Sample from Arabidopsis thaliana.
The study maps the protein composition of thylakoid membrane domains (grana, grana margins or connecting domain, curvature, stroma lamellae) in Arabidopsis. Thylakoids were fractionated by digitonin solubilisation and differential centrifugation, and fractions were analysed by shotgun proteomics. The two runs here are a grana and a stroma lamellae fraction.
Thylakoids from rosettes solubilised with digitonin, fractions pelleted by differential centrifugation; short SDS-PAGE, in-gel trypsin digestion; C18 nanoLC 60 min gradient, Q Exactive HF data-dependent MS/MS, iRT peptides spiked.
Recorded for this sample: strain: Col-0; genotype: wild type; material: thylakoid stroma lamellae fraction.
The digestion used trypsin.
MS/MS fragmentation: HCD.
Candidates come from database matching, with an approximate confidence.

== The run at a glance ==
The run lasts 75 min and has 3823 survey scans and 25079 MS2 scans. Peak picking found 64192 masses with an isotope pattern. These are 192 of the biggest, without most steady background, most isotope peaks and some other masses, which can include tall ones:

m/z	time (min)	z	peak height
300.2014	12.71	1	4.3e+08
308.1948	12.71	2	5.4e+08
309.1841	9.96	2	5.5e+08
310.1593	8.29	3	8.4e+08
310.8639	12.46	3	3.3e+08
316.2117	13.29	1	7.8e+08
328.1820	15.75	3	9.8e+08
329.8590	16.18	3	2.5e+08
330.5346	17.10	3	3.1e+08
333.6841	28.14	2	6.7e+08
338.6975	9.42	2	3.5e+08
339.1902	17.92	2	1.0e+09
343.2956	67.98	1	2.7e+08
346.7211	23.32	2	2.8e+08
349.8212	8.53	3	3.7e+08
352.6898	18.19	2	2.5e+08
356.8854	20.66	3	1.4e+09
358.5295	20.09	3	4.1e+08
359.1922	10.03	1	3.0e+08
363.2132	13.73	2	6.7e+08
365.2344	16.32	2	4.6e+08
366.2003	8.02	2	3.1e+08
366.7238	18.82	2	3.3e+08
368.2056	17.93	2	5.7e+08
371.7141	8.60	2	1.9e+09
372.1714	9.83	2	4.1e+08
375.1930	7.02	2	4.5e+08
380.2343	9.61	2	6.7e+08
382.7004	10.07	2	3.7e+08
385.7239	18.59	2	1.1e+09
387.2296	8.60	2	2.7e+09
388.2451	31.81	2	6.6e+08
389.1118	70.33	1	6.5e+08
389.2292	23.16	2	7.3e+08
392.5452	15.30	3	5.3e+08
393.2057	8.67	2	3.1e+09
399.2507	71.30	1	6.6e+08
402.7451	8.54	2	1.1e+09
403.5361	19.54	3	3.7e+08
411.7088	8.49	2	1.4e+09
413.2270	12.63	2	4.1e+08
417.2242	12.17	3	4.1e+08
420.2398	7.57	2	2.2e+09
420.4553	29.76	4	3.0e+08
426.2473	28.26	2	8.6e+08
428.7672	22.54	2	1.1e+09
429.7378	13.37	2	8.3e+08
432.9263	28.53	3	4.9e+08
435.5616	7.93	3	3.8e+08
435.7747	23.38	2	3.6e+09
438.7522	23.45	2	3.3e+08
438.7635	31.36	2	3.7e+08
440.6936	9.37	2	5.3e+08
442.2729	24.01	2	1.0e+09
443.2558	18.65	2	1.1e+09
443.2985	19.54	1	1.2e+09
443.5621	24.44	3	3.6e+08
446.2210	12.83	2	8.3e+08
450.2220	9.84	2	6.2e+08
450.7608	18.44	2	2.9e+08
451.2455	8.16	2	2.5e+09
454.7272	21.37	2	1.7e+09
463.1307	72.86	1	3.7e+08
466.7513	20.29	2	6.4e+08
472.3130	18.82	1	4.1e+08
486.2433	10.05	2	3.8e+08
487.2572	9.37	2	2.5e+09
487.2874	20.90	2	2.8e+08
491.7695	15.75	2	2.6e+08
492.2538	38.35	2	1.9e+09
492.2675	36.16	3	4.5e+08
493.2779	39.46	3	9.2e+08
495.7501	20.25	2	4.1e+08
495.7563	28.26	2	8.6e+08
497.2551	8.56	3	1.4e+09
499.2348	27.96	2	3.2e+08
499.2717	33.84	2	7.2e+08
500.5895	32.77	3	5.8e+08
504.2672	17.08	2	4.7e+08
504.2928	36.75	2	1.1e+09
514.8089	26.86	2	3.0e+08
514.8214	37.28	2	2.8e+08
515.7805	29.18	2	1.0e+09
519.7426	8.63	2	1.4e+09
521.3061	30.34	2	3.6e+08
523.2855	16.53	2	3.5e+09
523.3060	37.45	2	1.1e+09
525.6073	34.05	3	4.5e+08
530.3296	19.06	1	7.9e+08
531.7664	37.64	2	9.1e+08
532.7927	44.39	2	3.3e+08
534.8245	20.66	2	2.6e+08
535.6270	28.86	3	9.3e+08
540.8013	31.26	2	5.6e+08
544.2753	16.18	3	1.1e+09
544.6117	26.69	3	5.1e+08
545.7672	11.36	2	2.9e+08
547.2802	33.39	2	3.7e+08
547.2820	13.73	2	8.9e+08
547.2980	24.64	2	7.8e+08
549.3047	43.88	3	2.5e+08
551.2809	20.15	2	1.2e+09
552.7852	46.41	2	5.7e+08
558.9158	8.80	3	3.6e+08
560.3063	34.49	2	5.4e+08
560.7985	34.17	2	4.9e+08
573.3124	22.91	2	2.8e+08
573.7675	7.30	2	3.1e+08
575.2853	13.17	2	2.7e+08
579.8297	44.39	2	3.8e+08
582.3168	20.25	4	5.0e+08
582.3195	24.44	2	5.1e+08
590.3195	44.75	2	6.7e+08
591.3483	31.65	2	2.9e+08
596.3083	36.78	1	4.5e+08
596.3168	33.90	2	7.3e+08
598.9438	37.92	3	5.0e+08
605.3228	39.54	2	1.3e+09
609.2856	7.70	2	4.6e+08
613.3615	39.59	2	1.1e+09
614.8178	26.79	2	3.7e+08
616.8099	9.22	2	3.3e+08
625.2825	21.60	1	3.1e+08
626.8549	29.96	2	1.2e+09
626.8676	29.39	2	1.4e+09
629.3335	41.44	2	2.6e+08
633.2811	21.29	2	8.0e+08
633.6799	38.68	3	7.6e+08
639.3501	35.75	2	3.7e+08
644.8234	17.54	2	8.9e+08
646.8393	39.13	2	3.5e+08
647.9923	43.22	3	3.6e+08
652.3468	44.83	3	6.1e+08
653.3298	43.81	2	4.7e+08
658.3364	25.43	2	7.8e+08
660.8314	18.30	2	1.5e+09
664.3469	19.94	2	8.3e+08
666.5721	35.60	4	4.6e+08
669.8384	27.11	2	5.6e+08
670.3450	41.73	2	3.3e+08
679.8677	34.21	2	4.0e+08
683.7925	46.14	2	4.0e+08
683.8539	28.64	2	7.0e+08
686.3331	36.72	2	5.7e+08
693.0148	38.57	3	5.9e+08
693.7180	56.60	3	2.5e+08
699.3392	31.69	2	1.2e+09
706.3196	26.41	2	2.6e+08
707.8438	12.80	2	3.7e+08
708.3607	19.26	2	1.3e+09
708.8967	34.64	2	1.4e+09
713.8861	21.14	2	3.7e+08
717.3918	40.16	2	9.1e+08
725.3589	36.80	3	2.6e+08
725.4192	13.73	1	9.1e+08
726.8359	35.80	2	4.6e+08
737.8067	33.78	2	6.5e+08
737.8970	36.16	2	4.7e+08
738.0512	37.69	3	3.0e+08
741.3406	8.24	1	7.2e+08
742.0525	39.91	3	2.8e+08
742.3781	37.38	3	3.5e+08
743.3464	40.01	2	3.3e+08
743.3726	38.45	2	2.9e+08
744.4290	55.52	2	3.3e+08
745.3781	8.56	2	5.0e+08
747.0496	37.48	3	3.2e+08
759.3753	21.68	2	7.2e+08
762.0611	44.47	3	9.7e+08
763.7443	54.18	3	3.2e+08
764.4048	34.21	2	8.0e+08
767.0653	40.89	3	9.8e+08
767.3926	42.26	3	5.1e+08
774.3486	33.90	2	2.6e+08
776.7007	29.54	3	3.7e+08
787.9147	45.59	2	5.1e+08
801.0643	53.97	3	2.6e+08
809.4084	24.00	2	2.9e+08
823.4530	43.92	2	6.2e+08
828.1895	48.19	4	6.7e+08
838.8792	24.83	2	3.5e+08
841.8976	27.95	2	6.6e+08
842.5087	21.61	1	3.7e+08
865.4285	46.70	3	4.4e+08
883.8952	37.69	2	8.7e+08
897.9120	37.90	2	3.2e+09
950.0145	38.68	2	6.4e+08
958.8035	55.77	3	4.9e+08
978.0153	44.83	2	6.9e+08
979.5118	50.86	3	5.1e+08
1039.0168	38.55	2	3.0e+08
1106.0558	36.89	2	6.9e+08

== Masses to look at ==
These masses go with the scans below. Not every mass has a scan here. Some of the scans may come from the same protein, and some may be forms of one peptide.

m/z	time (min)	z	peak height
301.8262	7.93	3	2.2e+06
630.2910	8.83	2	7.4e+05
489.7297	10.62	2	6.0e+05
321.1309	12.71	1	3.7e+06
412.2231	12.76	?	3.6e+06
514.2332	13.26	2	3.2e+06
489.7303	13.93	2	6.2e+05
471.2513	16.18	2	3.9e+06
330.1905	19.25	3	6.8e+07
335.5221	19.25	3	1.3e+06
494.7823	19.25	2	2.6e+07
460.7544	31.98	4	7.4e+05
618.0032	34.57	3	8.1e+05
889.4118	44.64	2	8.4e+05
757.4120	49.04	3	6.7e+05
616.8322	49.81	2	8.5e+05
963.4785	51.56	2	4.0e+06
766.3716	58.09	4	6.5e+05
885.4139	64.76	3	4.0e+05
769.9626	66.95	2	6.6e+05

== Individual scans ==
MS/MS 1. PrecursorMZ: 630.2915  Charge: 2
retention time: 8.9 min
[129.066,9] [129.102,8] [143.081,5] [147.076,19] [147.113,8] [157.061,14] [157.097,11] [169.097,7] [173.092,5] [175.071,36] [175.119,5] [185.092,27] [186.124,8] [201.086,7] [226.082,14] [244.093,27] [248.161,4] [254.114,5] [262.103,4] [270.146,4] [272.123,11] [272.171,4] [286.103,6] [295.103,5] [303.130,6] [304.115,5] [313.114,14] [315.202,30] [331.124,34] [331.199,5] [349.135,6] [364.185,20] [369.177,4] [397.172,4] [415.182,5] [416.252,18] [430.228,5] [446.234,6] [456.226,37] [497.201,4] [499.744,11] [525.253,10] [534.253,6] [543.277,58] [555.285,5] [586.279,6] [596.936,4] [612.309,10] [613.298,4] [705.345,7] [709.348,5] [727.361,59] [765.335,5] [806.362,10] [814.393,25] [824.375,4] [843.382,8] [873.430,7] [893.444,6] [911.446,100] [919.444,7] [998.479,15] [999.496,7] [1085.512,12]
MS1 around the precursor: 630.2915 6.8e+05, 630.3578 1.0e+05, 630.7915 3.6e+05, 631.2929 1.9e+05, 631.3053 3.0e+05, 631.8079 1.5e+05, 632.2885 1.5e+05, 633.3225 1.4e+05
Likeliest peptide: SSSSPSPSPPSDK [confident]
Protein: Protein HIGH CHLOROPHYLL FLUORESCENCE PHENOTYPE 173, chloroplastic (HCF173, Q8W4D6)
Assigned peaks:
y(9) 911.446
y(7) 727.361
y(5) 543.277
y(9)++ 456.226
b(2) 175.071
b(4)-H2O 331.124
b(3)-H2O 244.093
internal-SP 185.092
y(8) 814.393
y(7)++ 364.185
a(2) 147.076
y(10) 998.479
b(2)-H2O 157.061
y(11) 1085.512
internal-SP-CO 157.097
internal-SSP 272.123
y(10)++ 499.744
y(1) 147.113
y(1)-H2O 129.102
b(4) 349.135
y(9)-H2O 893.444
y(11)-H2O++ 534.253
y(7)-H2O 709.348
internal-SSP-H2O 254.114
internal-SPSP 369.177
b(3) 262.103
internal-PPSD 397.172

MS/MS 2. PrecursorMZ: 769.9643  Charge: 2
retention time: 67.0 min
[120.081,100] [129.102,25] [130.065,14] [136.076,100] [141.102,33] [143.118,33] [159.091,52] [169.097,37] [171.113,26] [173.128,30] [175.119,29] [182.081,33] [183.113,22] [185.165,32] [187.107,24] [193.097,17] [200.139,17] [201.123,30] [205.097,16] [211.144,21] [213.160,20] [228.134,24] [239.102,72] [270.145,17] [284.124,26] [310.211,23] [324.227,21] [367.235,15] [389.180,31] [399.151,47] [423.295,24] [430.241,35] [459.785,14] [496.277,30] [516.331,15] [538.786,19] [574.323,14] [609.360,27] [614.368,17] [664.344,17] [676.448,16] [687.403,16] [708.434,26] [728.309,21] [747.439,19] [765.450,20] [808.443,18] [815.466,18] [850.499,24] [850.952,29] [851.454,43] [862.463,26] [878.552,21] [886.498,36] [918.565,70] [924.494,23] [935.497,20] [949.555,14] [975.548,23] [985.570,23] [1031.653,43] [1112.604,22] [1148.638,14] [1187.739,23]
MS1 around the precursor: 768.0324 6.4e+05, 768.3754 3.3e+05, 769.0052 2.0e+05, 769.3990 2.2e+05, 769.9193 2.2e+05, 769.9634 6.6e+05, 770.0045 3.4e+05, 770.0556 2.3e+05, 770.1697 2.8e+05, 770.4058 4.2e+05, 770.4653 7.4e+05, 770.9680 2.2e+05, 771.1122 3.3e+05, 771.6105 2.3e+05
Likeliest peptide: LPLVPGVLELVGIGY [confident]
Protein: Protein CURVATURE THYLAKOID 1B, chloroplastic (CURT1B, Q8LCA1)
Assigned peaks:
imm(Y) 136.076
y(2) 239.102
b(9) 918.565
b(10) 1031.653
y(1) 182.081
internal-PGVLE 496.277
internal-PGVLEL 609.360
b(4) 423.295
internal-GIG 228.134
b(12) 1187.739
internal-PLV 310.211
b(2) 211.144
b(3) 324.227
internal-LVPG 367.235

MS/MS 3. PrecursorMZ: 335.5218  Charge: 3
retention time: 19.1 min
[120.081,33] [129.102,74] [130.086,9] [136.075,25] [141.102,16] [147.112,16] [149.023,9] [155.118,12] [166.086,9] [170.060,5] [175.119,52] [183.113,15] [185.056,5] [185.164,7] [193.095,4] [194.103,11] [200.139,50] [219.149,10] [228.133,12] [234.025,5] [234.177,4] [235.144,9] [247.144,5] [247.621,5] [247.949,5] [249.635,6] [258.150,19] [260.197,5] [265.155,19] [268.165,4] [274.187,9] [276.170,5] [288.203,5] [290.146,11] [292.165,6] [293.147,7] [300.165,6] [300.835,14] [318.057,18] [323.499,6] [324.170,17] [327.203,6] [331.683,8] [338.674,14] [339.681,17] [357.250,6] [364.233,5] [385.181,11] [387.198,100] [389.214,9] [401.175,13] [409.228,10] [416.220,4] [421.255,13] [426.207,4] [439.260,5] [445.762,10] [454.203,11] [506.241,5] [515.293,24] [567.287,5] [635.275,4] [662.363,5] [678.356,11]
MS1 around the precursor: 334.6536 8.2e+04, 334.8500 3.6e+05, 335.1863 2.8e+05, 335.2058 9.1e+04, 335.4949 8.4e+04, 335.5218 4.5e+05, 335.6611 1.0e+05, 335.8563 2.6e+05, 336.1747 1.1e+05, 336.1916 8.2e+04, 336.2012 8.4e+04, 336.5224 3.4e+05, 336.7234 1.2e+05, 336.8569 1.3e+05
Likeliest peptide: none found

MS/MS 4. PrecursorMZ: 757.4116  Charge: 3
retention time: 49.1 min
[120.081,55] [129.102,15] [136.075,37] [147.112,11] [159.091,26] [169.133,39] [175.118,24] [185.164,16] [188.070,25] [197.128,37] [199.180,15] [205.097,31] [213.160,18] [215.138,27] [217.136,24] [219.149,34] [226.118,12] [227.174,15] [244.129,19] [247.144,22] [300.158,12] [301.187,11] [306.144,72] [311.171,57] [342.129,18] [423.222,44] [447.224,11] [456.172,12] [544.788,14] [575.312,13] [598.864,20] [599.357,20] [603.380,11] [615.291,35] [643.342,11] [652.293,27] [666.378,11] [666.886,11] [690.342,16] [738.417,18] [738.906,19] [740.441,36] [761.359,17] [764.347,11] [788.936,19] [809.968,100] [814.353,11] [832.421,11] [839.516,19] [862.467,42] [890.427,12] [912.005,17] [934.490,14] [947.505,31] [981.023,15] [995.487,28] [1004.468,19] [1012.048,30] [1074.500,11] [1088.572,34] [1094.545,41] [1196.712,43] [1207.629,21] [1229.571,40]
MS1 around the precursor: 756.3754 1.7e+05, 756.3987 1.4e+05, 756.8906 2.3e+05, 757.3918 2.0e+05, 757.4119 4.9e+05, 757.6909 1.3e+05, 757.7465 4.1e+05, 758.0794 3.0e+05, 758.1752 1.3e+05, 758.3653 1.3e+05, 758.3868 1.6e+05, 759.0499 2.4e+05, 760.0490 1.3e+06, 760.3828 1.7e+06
Likeliest peptide: PVNPEDPPLDPFLVHTLTIR [fairly confident]
Protein: Protein HIGH CHLOROPHYLL FLUORESCENCE PHENOTYPE 173, chloroplastic (HCF173, Q8W4D6)
Assigned peaks:
y(14)++ 809.968
b(3) 311.171
imm(F) 120.081
internal-DPPL 423.222
y(10) 1196.712
a(2) 169.133
b(2) 197.128
y(6) 740.441
b(6) 652.293
y(1) 175.118
y(10)++ 598.864
y(7) 839.516
internal-PED 342.129
internal-NPED 456.172
y(5) 603.380
b(10) 1074.500

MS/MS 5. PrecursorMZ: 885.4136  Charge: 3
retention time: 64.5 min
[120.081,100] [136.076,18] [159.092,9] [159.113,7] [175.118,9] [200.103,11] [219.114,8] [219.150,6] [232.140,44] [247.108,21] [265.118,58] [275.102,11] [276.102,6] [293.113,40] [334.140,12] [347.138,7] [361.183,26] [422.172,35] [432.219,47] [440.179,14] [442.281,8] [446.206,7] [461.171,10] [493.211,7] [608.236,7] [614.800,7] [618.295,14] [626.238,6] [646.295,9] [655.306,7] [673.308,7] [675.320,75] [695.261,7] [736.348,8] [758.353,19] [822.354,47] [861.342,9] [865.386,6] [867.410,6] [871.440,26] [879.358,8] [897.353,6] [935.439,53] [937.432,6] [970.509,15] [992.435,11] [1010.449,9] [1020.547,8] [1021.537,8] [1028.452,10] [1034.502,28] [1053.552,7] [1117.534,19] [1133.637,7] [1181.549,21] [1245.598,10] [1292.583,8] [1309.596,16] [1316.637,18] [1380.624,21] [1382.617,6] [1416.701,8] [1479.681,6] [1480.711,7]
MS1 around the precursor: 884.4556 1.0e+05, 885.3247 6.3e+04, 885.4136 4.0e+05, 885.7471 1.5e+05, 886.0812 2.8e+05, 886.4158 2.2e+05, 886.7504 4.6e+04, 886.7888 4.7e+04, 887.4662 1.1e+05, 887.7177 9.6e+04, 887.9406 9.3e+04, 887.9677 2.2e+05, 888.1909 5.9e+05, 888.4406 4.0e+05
Likeliest peptide: EYFADSTTLFVAQM(ox)VLM(ox)GWAEGR [confident]
Protein: Photosystem I chlorophyll a/b-binding protein 6, chloroplastic (LHCA6, Q8LCQ4)
Assigned peaks:
imm(F) 120.081
y(6) 675.320
a(2) 265.118
y(8) 935.439
y(4) 432.219
y(7) 822.354
y(2) 232.140
b(2) 293.113
b(3)-H2O 422.172
y(9) 1034.502
y(8)-CH4SO 871.440
y(3) 361.183
y(10) 1181.549
y(12) 1380.624
internal-M(ox)V 247.108
y(7)-CH4SO 758.353
y(12)-CH4SO 1316.637
imm(Y) 136.076
y(11) 1309.596
y(9)-CH4SO 970.509
b(3) 440.179
y(5) 618.295
internal-FAD 334.140
b(2)-H2O 275.102
internal-AQ 200.103
y(11)-CH4SO 1245.598
b(9) 1028.452
y(1) 175.118
y(11)-H2O++ 646.295
imm(W) 159.092
b(9)-H2O 1010.449
internal-FA 219.114
y(11)-NH3 1292.583
internal-VAQM(ox) 446.206
b(4)-H2O 493.211
y(11)++ 655.306
b(5)-H2O 608.236
b(6)-H2O 695.261
internal-AQM(ox) 347.138
internal-QM(ox) 276.102
y(13) 1479.681
b(5) 626.238
b(8)-H2O 897.353

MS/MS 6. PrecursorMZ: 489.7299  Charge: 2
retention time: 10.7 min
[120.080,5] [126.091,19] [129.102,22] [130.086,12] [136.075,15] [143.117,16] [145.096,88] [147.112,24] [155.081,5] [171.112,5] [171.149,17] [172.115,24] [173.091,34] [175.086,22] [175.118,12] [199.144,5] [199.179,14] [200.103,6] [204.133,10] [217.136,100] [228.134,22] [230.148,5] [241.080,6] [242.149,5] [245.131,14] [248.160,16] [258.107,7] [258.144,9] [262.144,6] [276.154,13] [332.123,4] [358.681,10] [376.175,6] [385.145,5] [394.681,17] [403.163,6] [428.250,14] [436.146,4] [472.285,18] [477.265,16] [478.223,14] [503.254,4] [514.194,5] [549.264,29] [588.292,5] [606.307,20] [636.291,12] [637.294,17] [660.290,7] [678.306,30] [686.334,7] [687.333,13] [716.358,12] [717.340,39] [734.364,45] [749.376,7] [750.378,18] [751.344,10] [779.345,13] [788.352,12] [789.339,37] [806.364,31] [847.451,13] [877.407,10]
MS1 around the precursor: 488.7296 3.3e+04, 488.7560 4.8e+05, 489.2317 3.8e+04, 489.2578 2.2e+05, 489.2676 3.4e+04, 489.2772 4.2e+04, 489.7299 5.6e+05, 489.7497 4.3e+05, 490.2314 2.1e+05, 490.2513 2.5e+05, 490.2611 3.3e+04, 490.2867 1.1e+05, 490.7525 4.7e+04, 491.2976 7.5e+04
Likeliest peptide: TAQEAW(ox)EK [fairly confident]
Protein: Protein CURVATURE THYLAKOID 1B, chloroplastic (CURT1B, Q8LCA1)
Assigned peaks:
a(2) 145.096
y(6)-NH3 789.339
b(2) 173.091
y(6) 806.364
y(5) 678.306
y(4) 549.264
y(1) 147.112
y(1)-H2O 129.102
y(6)-H2O++ 394.681
y(3) 478.223
y(2) 276.154
y(6)-H2O 788.352
y(1)-NH3 130.086
y(7) 877.407
y(2)-H2O 258.144
y(5)-H2O 660.290
internal-EAW(ox) 403.163
b(2)-H2O 155.081

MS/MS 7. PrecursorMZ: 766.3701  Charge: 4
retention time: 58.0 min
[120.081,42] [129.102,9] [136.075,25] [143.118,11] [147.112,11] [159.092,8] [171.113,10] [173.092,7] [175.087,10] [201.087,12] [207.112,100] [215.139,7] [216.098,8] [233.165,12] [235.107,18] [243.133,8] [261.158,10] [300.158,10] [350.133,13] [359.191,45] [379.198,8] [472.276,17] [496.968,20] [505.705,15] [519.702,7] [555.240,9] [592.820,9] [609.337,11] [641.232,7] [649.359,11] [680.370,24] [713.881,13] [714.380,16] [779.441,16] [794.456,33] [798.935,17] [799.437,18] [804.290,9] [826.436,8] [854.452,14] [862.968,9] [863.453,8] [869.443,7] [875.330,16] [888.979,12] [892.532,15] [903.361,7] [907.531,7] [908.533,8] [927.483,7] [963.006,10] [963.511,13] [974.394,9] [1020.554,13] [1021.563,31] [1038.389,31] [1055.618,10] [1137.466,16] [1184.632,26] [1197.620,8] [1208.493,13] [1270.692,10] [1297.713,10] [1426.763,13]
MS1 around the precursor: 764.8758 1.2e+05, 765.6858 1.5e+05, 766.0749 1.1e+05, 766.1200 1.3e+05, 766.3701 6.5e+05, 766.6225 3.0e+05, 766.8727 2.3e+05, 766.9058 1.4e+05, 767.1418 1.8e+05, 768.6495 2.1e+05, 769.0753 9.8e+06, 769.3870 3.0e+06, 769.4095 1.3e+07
Likeliest peptide: SFDVC(cam)HEYVAEQGIELYELVAHLPDK isolated at M+1 [confident]
Protein: Protein HIGH CHLOROPHYLL FLUORESCENCE PHENOTYPE 173, chloroplastic (HCF173, Q8W4D6)
Assigned peaks:
a(2) 207.112
y(3) 359.191
imm(F) 120.081
b(8) 1038.389
y(9) 1021.563
y(10) 1184.632
imm(Y) 136.075
y(6) 680.370
b(2) 235.107
y(14)++ isotope 799.437
y(4) 472.276
y(14)++ 798.935
y(7) 779.441
b(9) 1137.466
b(7) 875.330
y(12)++ isotope 714.380
y(8) 892.532
y(15)-NH3++ 854.452
y(17)++ isotope 963.511
y(12)++ 713.881
y(12) 1426.763
b(10) 1208.493
b(3) 350.133
internal-AE 201.087
y(5) 609.337
internal-VA-CO 143.118
y(11)++ 649.359
y(1) 147.112
internal-VA 171.113
y(11) 1297.713
y(17)++ 963.006
y(10)++ 592.820
y(15)++ 862.968
y(1)-H2O 129.102
internal-IE 243.133
internal-IE-CO 215.139
internal-AE-CO 173.092
y(16)++ 927.483
b(8)++ 519.702

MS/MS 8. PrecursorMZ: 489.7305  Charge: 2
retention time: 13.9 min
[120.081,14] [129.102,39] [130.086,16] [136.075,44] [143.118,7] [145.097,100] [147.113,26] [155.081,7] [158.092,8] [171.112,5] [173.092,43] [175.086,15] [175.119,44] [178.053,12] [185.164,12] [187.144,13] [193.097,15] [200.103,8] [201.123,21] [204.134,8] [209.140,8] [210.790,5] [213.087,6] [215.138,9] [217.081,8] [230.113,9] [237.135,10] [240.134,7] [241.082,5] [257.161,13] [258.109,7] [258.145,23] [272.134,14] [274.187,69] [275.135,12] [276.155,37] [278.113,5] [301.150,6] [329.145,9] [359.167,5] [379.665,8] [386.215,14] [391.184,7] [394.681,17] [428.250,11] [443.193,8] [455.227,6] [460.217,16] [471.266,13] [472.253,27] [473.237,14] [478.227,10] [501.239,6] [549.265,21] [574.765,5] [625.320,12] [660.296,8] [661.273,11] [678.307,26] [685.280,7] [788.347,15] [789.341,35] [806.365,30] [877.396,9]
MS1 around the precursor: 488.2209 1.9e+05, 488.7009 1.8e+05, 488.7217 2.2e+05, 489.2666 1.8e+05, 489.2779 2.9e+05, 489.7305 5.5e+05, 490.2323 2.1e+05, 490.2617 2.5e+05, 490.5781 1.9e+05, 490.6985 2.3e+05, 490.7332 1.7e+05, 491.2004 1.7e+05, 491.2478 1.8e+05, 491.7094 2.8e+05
Same precursor as scan 6, but 3 min later. Recurring here: scan 6's b(2), y(1), y(2), y(3), y(4), y(5), y(6) and y(7).
Likeliest peptide: TAQEAW(ox)EK [fairly confident]
Protein: Protein CURVATURE THYLAKOID 1B, chloroplastic (CURT1B, Q8LCA1)
Assigned peaks:
a(2) 145.097
b(2) 173.092
y(1)-H2O 129.102
y(2) 276.155
y(6)-NH3 789.341
y(6) 806.365
y(5) 678.307
y(1) 147.113
y(2)-H2O 258.145
y(4) 549.265
y(6)-H2O++ 394.681
y(3)-H2O 460.217
y(1)-NH3 130.086
y(4)++ 275.135
y(3) 478.227
internal-QE-CO 230.113
internal-AQE 329.145
y(7) 877.396
internal-AQ 200.103
y(5)-H2O 660.296
internal-QE 258.109
b(2)-H2O 155.081
b(3) 301.150

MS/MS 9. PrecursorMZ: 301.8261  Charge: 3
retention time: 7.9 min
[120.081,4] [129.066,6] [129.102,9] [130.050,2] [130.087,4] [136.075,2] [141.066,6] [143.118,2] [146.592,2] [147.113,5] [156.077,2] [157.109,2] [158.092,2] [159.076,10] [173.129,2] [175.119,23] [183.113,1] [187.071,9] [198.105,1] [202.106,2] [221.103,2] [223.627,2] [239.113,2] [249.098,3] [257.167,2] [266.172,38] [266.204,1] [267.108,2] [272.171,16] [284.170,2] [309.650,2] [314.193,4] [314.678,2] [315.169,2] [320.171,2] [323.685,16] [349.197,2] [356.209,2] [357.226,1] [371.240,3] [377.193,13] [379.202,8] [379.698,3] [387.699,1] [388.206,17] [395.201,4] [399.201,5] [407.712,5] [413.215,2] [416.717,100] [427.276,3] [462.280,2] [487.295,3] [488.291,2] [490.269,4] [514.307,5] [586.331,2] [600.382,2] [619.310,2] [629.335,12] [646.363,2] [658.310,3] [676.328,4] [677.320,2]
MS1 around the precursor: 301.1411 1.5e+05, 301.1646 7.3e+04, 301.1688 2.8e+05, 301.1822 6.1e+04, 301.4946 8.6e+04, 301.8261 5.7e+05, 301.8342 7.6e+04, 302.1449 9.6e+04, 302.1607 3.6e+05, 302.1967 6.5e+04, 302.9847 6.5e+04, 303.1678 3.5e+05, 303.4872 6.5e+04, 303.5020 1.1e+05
Likeliest peptide: AGEDSLRR [confident]
Protein: Protein HIGH CHLOROPHYLL FLUORESCENCE PHENOTYPE 173, chloroplastic (HCF173, Q8W4D6)
Assigned peaks:
y(7)++ 416.717
y(4)++ 266.172
y(1) 175.119
y(6)++ 388.206
y(5)++ 323.685
y(5)-NH3 629.335
internal-GE-CO 159.076
internal-GE 187.071
y(6)-H2O++ 379.202
b(2) 129.066
y(4)-NH3 514.307
y(7)-H2O++ 407.712
y(2)-NH3 314.193
y(3)-NH3 427.276
y(4)-H2O++ 257.167
y(5)-NH3++ 315.169
y(1)-H2O 157.109
y(1)-NH3 158.092
y(5)-H2O++ 314.678
y(5) 646.363
internal-SLR 357.226

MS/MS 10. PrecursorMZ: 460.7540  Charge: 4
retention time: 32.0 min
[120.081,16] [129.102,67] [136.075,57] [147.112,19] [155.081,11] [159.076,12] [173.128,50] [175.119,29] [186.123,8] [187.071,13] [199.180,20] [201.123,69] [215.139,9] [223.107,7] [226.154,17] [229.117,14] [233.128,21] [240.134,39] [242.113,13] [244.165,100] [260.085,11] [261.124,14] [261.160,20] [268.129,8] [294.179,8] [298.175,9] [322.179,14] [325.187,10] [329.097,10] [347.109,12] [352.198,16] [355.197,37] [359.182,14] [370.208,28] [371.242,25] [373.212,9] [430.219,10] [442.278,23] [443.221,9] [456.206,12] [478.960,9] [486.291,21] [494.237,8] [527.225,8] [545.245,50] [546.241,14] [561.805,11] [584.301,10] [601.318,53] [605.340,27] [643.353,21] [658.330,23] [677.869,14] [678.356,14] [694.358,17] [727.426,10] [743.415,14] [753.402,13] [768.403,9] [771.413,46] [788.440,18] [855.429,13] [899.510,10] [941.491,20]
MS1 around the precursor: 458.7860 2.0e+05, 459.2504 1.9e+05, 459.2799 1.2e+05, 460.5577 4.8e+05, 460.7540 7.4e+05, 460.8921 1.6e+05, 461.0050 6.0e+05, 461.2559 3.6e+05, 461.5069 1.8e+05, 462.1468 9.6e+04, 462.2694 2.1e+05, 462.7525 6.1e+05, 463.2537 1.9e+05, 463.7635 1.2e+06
Likeliest peptide: RW(ox)ADLIKPGSVDIEPK [leaning]
Protein: Photosystem I chlorophyll a/b-binding protein 6, chloroplastic (LHCA6, Q8LCQ4), if the peptide is right
Assigned peaks:
y(2) 244.165
y(1)-H2O 129.102
y(5) 601.318
b(4) 545.245
b(6) 771.413
y(3)-H2O 355.197
internal-KPGS 370.208
b(5) 658.330
y(4) 486.291
y(9) 941.491
y(1) 147.112
y(2)-H2O 226.154
a(6) 743.415
b(2) 359.182
b(6)-H2O 753.402
internal-PGS 242.113
internal-PGSVD 456.206
b(10)-H2O++ 561.805
b(7) 899.510
b(3) 430.219
y(3) 373.212

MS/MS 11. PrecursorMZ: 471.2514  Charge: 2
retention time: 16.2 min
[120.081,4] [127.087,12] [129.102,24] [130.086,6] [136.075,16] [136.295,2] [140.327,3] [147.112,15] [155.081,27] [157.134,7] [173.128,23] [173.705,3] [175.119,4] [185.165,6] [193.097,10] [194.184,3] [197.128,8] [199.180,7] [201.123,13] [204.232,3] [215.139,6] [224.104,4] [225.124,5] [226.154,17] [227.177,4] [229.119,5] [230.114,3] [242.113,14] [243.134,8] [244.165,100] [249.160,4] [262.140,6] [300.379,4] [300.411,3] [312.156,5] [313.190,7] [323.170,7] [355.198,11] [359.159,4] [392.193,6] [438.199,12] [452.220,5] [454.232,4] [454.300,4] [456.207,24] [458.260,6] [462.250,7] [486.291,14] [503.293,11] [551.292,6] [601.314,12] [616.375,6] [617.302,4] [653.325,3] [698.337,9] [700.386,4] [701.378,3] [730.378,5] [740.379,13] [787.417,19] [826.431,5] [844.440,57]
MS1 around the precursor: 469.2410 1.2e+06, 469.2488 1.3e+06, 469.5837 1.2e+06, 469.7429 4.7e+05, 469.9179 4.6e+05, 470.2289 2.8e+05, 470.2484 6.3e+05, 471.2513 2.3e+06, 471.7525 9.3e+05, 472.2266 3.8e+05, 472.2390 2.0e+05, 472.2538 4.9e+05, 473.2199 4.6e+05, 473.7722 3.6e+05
Likeliest peptide: PGSVDIEPK [confident]
Protein: Photosystem I chlorophyll a/b-binding protein 6, chloroplastic (LHCA6, Q8LCQ4)
Assigned peaks:
y(2) 244.165
y(8) 844.440
b(2) 155.081
y(1)-H2O 129.102
b(5) 456.207
y(7) 787.417
y(2)-H2O 226.154
y(1) 147.112
y(4) 486.291
b(3) 242.113
internal-DI-CO 201.123
b(5)-H2O 438.199
a(2) 127.087
y(5) 601.314
y(3)-H2O 355.198
b(7) 698.337
internal-IE 243.134
b(4)-H2O 323.170
internal-IE-CO 215.139
y(1)-NH3 130.086
internal-IE-H2O 225.124
y(8)-H2O 826.431
internal-DI 229.119
y(6) 700.386
b(3)-H2O 224.104

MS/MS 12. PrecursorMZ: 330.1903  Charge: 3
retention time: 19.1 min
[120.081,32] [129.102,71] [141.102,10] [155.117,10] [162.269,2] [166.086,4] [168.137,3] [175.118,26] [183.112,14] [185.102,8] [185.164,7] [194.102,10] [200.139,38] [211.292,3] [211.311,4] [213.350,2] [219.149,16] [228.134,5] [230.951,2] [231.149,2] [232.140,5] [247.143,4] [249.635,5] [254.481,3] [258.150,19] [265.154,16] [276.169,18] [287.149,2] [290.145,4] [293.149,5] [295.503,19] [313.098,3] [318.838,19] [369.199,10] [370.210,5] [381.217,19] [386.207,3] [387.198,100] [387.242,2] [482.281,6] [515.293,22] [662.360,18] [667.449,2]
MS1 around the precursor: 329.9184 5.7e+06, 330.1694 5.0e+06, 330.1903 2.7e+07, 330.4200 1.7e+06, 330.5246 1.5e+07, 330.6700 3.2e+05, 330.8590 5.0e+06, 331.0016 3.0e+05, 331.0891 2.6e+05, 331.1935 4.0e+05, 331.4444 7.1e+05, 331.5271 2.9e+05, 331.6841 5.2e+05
Likeliest peptide: NLVFKPDR [confident]
Protein: Protein CURVATURE THYLAKOID 1B, chloroplastic (CURT1B, Q8LCA1)
Assigned peaks:
y(3) 387.198
a(2) 200.139
imm(F) 120.081
y(1) 175.118
y(4) 515.293
y(4)++ 258.150
y(6)++ 381.217
internal-FK 276.169
y(5) 662.360
internal-VF-CO 219.149
y(3)++ 194.102
b(2) 228.134
y(4)-NH3++ 249.635
internal-VF 247.143
y(2) 290.145
y(6)+++ 254.481

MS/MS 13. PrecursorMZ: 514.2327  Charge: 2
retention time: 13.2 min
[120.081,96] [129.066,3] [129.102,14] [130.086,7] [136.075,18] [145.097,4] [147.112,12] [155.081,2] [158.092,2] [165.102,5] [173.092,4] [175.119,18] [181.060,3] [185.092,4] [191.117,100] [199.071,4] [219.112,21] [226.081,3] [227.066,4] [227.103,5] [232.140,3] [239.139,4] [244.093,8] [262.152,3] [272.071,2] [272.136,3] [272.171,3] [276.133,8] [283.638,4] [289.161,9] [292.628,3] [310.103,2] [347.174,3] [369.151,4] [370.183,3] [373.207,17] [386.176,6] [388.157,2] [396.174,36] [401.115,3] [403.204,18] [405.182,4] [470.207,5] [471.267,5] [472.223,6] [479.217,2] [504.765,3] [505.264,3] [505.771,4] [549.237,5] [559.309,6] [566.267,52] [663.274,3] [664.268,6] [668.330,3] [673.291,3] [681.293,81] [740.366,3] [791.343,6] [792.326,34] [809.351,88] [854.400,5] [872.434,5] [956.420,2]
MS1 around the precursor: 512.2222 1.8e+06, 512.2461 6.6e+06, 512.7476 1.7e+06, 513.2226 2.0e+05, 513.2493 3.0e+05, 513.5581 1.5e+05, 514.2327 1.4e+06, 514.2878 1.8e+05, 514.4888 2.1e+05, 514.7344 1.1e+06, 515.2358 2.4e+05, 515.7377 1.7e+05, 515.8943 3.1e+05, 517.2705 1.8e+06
Likeliest peptide: AFQDYNNR [confident]
Protein: Protein HIGH CHLOROPHYLL FLUORESCENCE PHENOTYPE 173, chloroplastic (HCF173, Q8W4D6)
Assigned peaks:
a(2) 191.117
imm(F) 120.081
y(6) 809.351
y(5) 681.293
y(4) 566.267
y(6)-H2O++ 396.174
y(6)-NH3 792.326
b(2) 219.112
imm(Y) 136.075
y(1) 175.119
y(3) 403.204
y(2) 289.161
internal-QD 244.093
internal-FQ 276.133
y(6)-H2O 791.343
y(3)-NH3 386.176
y(5)-NH3 664.268
y(4)-NH3 549.237
y(6)++ 405.182
y(4)++ 283.638
y(2)-NH3 272.136
b(3) 347.174
y(7) 956.420
y(1)-NH3 158.092

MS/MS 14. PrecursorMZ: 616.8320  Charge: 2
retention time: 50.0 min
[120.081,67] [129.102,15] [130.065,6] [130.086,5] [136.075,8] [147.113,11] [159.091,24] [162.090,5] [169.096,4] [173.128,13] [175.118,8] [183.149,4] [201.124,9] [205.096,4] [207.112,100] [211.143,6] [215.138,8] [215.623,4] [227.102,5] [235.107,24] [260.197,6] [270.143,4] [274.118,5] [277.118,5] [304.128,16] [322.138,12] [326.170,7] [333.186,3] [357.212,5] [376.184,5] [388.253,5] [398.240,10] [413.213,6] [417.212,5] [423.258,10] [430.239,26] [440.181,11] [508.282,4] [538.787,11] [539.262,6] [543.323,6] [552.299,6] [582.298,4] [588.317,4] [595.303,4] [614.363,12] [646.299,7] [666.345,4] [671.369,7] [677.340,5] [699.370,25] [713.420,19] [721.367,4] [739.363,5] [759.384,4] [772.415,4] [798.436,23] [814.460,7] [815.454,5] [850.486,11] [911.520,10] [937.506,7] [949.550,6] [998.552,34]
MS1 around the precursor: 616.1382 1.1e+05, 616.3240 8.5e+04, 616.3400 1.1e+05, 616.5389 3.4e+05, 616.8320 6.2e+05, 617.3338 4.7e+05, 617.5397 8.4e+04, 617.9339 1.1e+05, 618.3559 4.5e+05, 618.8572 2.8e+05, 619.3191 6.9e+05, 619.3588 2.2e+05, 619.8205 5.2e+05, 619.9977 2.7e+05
Likeliest peptide: SFSLVFEYIK [confident]
Protein: Protein HIGH CHLOROPHYLL FLUORESCENCE PHENOTYPE 173, chloroplastic (HCF173, Q8W4D6)
Assigned peaks:
a(2) 207.112
imm(F) 120.081
y(8) 998.552
y(5) 699.370
b(2) 235.107
y(6) 798.436
b(3)-H2O 304.128
y(1)-H2O 129.102
internal-SL-CO 173.128
b(3) 322.138
y(1) 147.113
internal-FEY 440.181
y(3) 423.258
y(7) 911.520
internal-SL 201.124
imm(Y) 136.075
y(4) 552.299
y(2) 260.197
y(1)-NH3 130.086
internal-FE 277.118
b(4)-H2O 417.212
internal-VFE 376.184

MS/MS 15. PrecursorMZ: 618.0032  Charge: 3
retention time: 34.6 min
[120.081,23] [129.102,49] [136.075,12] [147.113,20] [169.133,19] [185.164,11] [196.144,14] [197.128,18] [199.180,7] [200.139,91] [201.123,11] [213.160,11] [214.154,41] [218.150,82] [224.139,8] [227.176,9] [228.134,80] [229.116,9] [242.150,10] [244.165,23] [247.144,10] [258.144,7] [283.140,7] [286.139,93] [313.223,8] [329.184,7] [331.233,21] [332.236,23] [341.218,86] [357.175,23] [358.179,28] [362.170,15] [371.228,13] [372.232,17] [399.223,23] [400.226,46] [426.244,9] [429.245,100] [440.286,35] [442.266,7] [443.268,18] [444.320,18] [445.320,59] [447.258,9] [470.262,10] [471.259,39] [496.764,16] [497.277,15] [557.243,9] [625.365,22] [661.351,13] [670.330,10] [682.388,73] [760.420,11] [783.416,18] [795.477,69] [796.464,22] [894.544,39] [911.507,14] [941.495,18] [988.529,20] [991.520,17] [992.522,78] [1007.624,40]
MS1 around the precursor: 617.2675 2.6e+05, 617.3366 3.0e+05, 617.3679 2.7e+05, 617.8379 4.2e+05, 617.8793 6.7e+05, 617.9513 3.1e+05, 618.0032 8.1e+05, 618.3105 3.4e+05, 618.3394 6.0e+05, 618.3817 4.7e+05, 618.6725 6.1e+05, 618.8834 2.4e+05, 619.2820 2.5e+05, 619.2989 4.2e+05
Likeliest peptide: (fo)-RWADLIKPGSVDIEPK [doubtful]
Protein: Photosystem I chlorophyll a/b-binding protein 6, chloroplastic (LHCA6, Q8LCQ4), if the peptide is right
Assigned peaks:
y(1)-H2O 129.102
y(2) 244.165
y(1) 147.113
y(9) 941.495
b(6) 783.416
b(7) 911.507
b(5) 670.330
b(4) 557.243
b(7)-H2O++ 447.258

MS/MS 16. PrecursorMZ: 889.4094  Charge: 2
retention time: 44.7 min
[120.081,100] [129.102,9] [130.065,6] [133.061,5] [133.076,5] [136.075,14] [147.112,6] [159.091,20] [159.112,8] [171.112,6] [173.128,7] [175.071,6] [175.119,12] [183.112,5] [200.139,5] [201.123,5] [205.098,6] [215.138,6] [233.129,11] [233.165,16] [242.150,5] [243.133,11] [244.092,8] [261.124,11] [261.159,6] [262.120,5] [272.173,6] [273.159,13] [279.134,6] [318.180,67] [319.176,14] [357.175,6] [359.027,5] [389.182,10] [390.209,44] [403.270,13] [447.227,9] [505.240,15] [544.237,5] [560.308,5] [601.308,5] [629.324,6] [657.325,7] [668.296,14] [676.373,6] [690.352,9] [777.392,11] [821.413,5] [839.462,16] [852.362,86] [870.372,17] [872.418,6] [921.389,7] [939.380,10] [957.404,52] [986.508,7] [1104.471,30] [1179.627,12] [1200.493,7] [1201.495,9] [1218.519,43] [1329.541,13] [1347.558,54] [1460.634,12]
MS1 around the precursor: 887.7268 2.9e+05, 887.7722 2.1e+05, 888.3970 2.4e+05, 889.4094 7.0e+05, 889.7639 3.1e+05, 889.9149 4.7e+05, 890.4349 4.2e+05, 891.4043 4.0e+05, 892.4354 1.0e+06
Likeliest peptide: LGFIENFSW(ox)YDAGSR [fairly confident]
Protein: Photosystem I chlorophyll a/b-binding protein 6, chloroplastic (LHCA6, Q8LCQ4)
Assigned peaks:
imm(F) 120.081
y(7)-H2O 852.362
b(3) 318.180
y(11) 1347.558
y(8) 957.404
y(4) 390.209
y(10) 1218.519
y(9) 1104.471
imm(W) 159.091
y(7) 870.372
internal-FI-CO 233.165
y(5) 505.240
y(6) 668.296
imm(Y) 136.075
y(11)-H2O 1329.541
y(1) 175.119
y(12) 1460.634
internal-IE 243.133
y(10)-NH3 1201.495
internal-EN 244.092
y(10)-H2O 1200.493
b(6)-NH3 657.325
b(2) 171.112
internal-IEN 357.175
internal-FI 261.159
internal-GF 205.098
internal-IE-CO 215.138
b(7) 821.413
internal-NF 262.120
b(5) 560.308

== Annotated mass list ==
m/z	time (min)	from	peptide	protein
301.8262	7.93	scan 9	AGEDSLRR	HCF173
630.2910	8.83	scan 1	SSSSPSPSPPSDK	HCF173
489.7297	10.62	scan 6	TAQEAW(ox)EK	CURT1B
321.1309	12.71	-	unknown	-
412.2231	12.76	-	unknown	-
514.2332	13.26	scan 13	AFQDYNNR	HCF173
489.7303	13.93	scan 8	TAQEAW(ox)EK	CURT1B
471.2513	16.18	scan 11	PGSVDIEPK	LHCA6
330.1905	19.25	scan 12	NLVFKPDR	CURT1B
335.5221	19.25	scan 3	unknown	-
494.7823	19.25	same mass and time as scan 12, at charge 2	NLVFKPDR	CURT1B
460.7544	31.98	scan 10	RW(ox)ADLIKPGSVDIEPK (uncertain)	LHCA6, if the peptide is right
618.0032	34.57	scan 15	(fo)-RWADLIKPGSVDIEPK (only a guess)	LHCA6, if the peptide is right
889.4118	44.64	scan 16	LGFIENFSW(ox)YDAGSR	LHCA6
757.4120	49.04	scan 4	PVNPEDPPLDPFLVHTLTIR	HCF173
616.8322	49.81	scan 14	SFSLVFEYIK	HCF173
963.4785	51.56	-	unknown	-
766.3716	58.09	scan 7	SFDVC(cam)HEYVAEQGIELYELVAHLPDK isolated at M+1	HCF173
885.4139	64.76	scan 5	EYFADSTTLFVAQM(ox)VLM(ox)GWAEGR	LHCA6
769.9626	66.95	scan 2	LPLVPGVLELVGIGY	CURT1B

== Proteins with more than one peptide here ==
- Scans 1, 4, 7, 9, 13 and 14: 6 peptides of Protein HIGH CHLOROPHYLL FLUORESCENCE PHENOTYPE 173, chloroplastic (HCF173, Q8W4D6). These scans cover residues 48-60, 259-266, 410-429, 450-459, 493-500 and 557-582 of its 598 residues.
- Scans 2, 6, 8 and 12: 3 peptides of Protein CURVATURE THYLAKOID 1B, chloroplastic (CURT1B, Q8LCA1). These scans cover residues 89-96, 127-141 and 149-156 of its 174 residues.
- Scans 5, 11 and 16: 3 peptides of Photosystem I chlorophyll a/b-binding protein 6, chloroplastic (LHCA6, Q8LCQ4). These scans cover residues 130-167 and 175-183 of its 270 residues. Scans 10 and 15 may belong here too.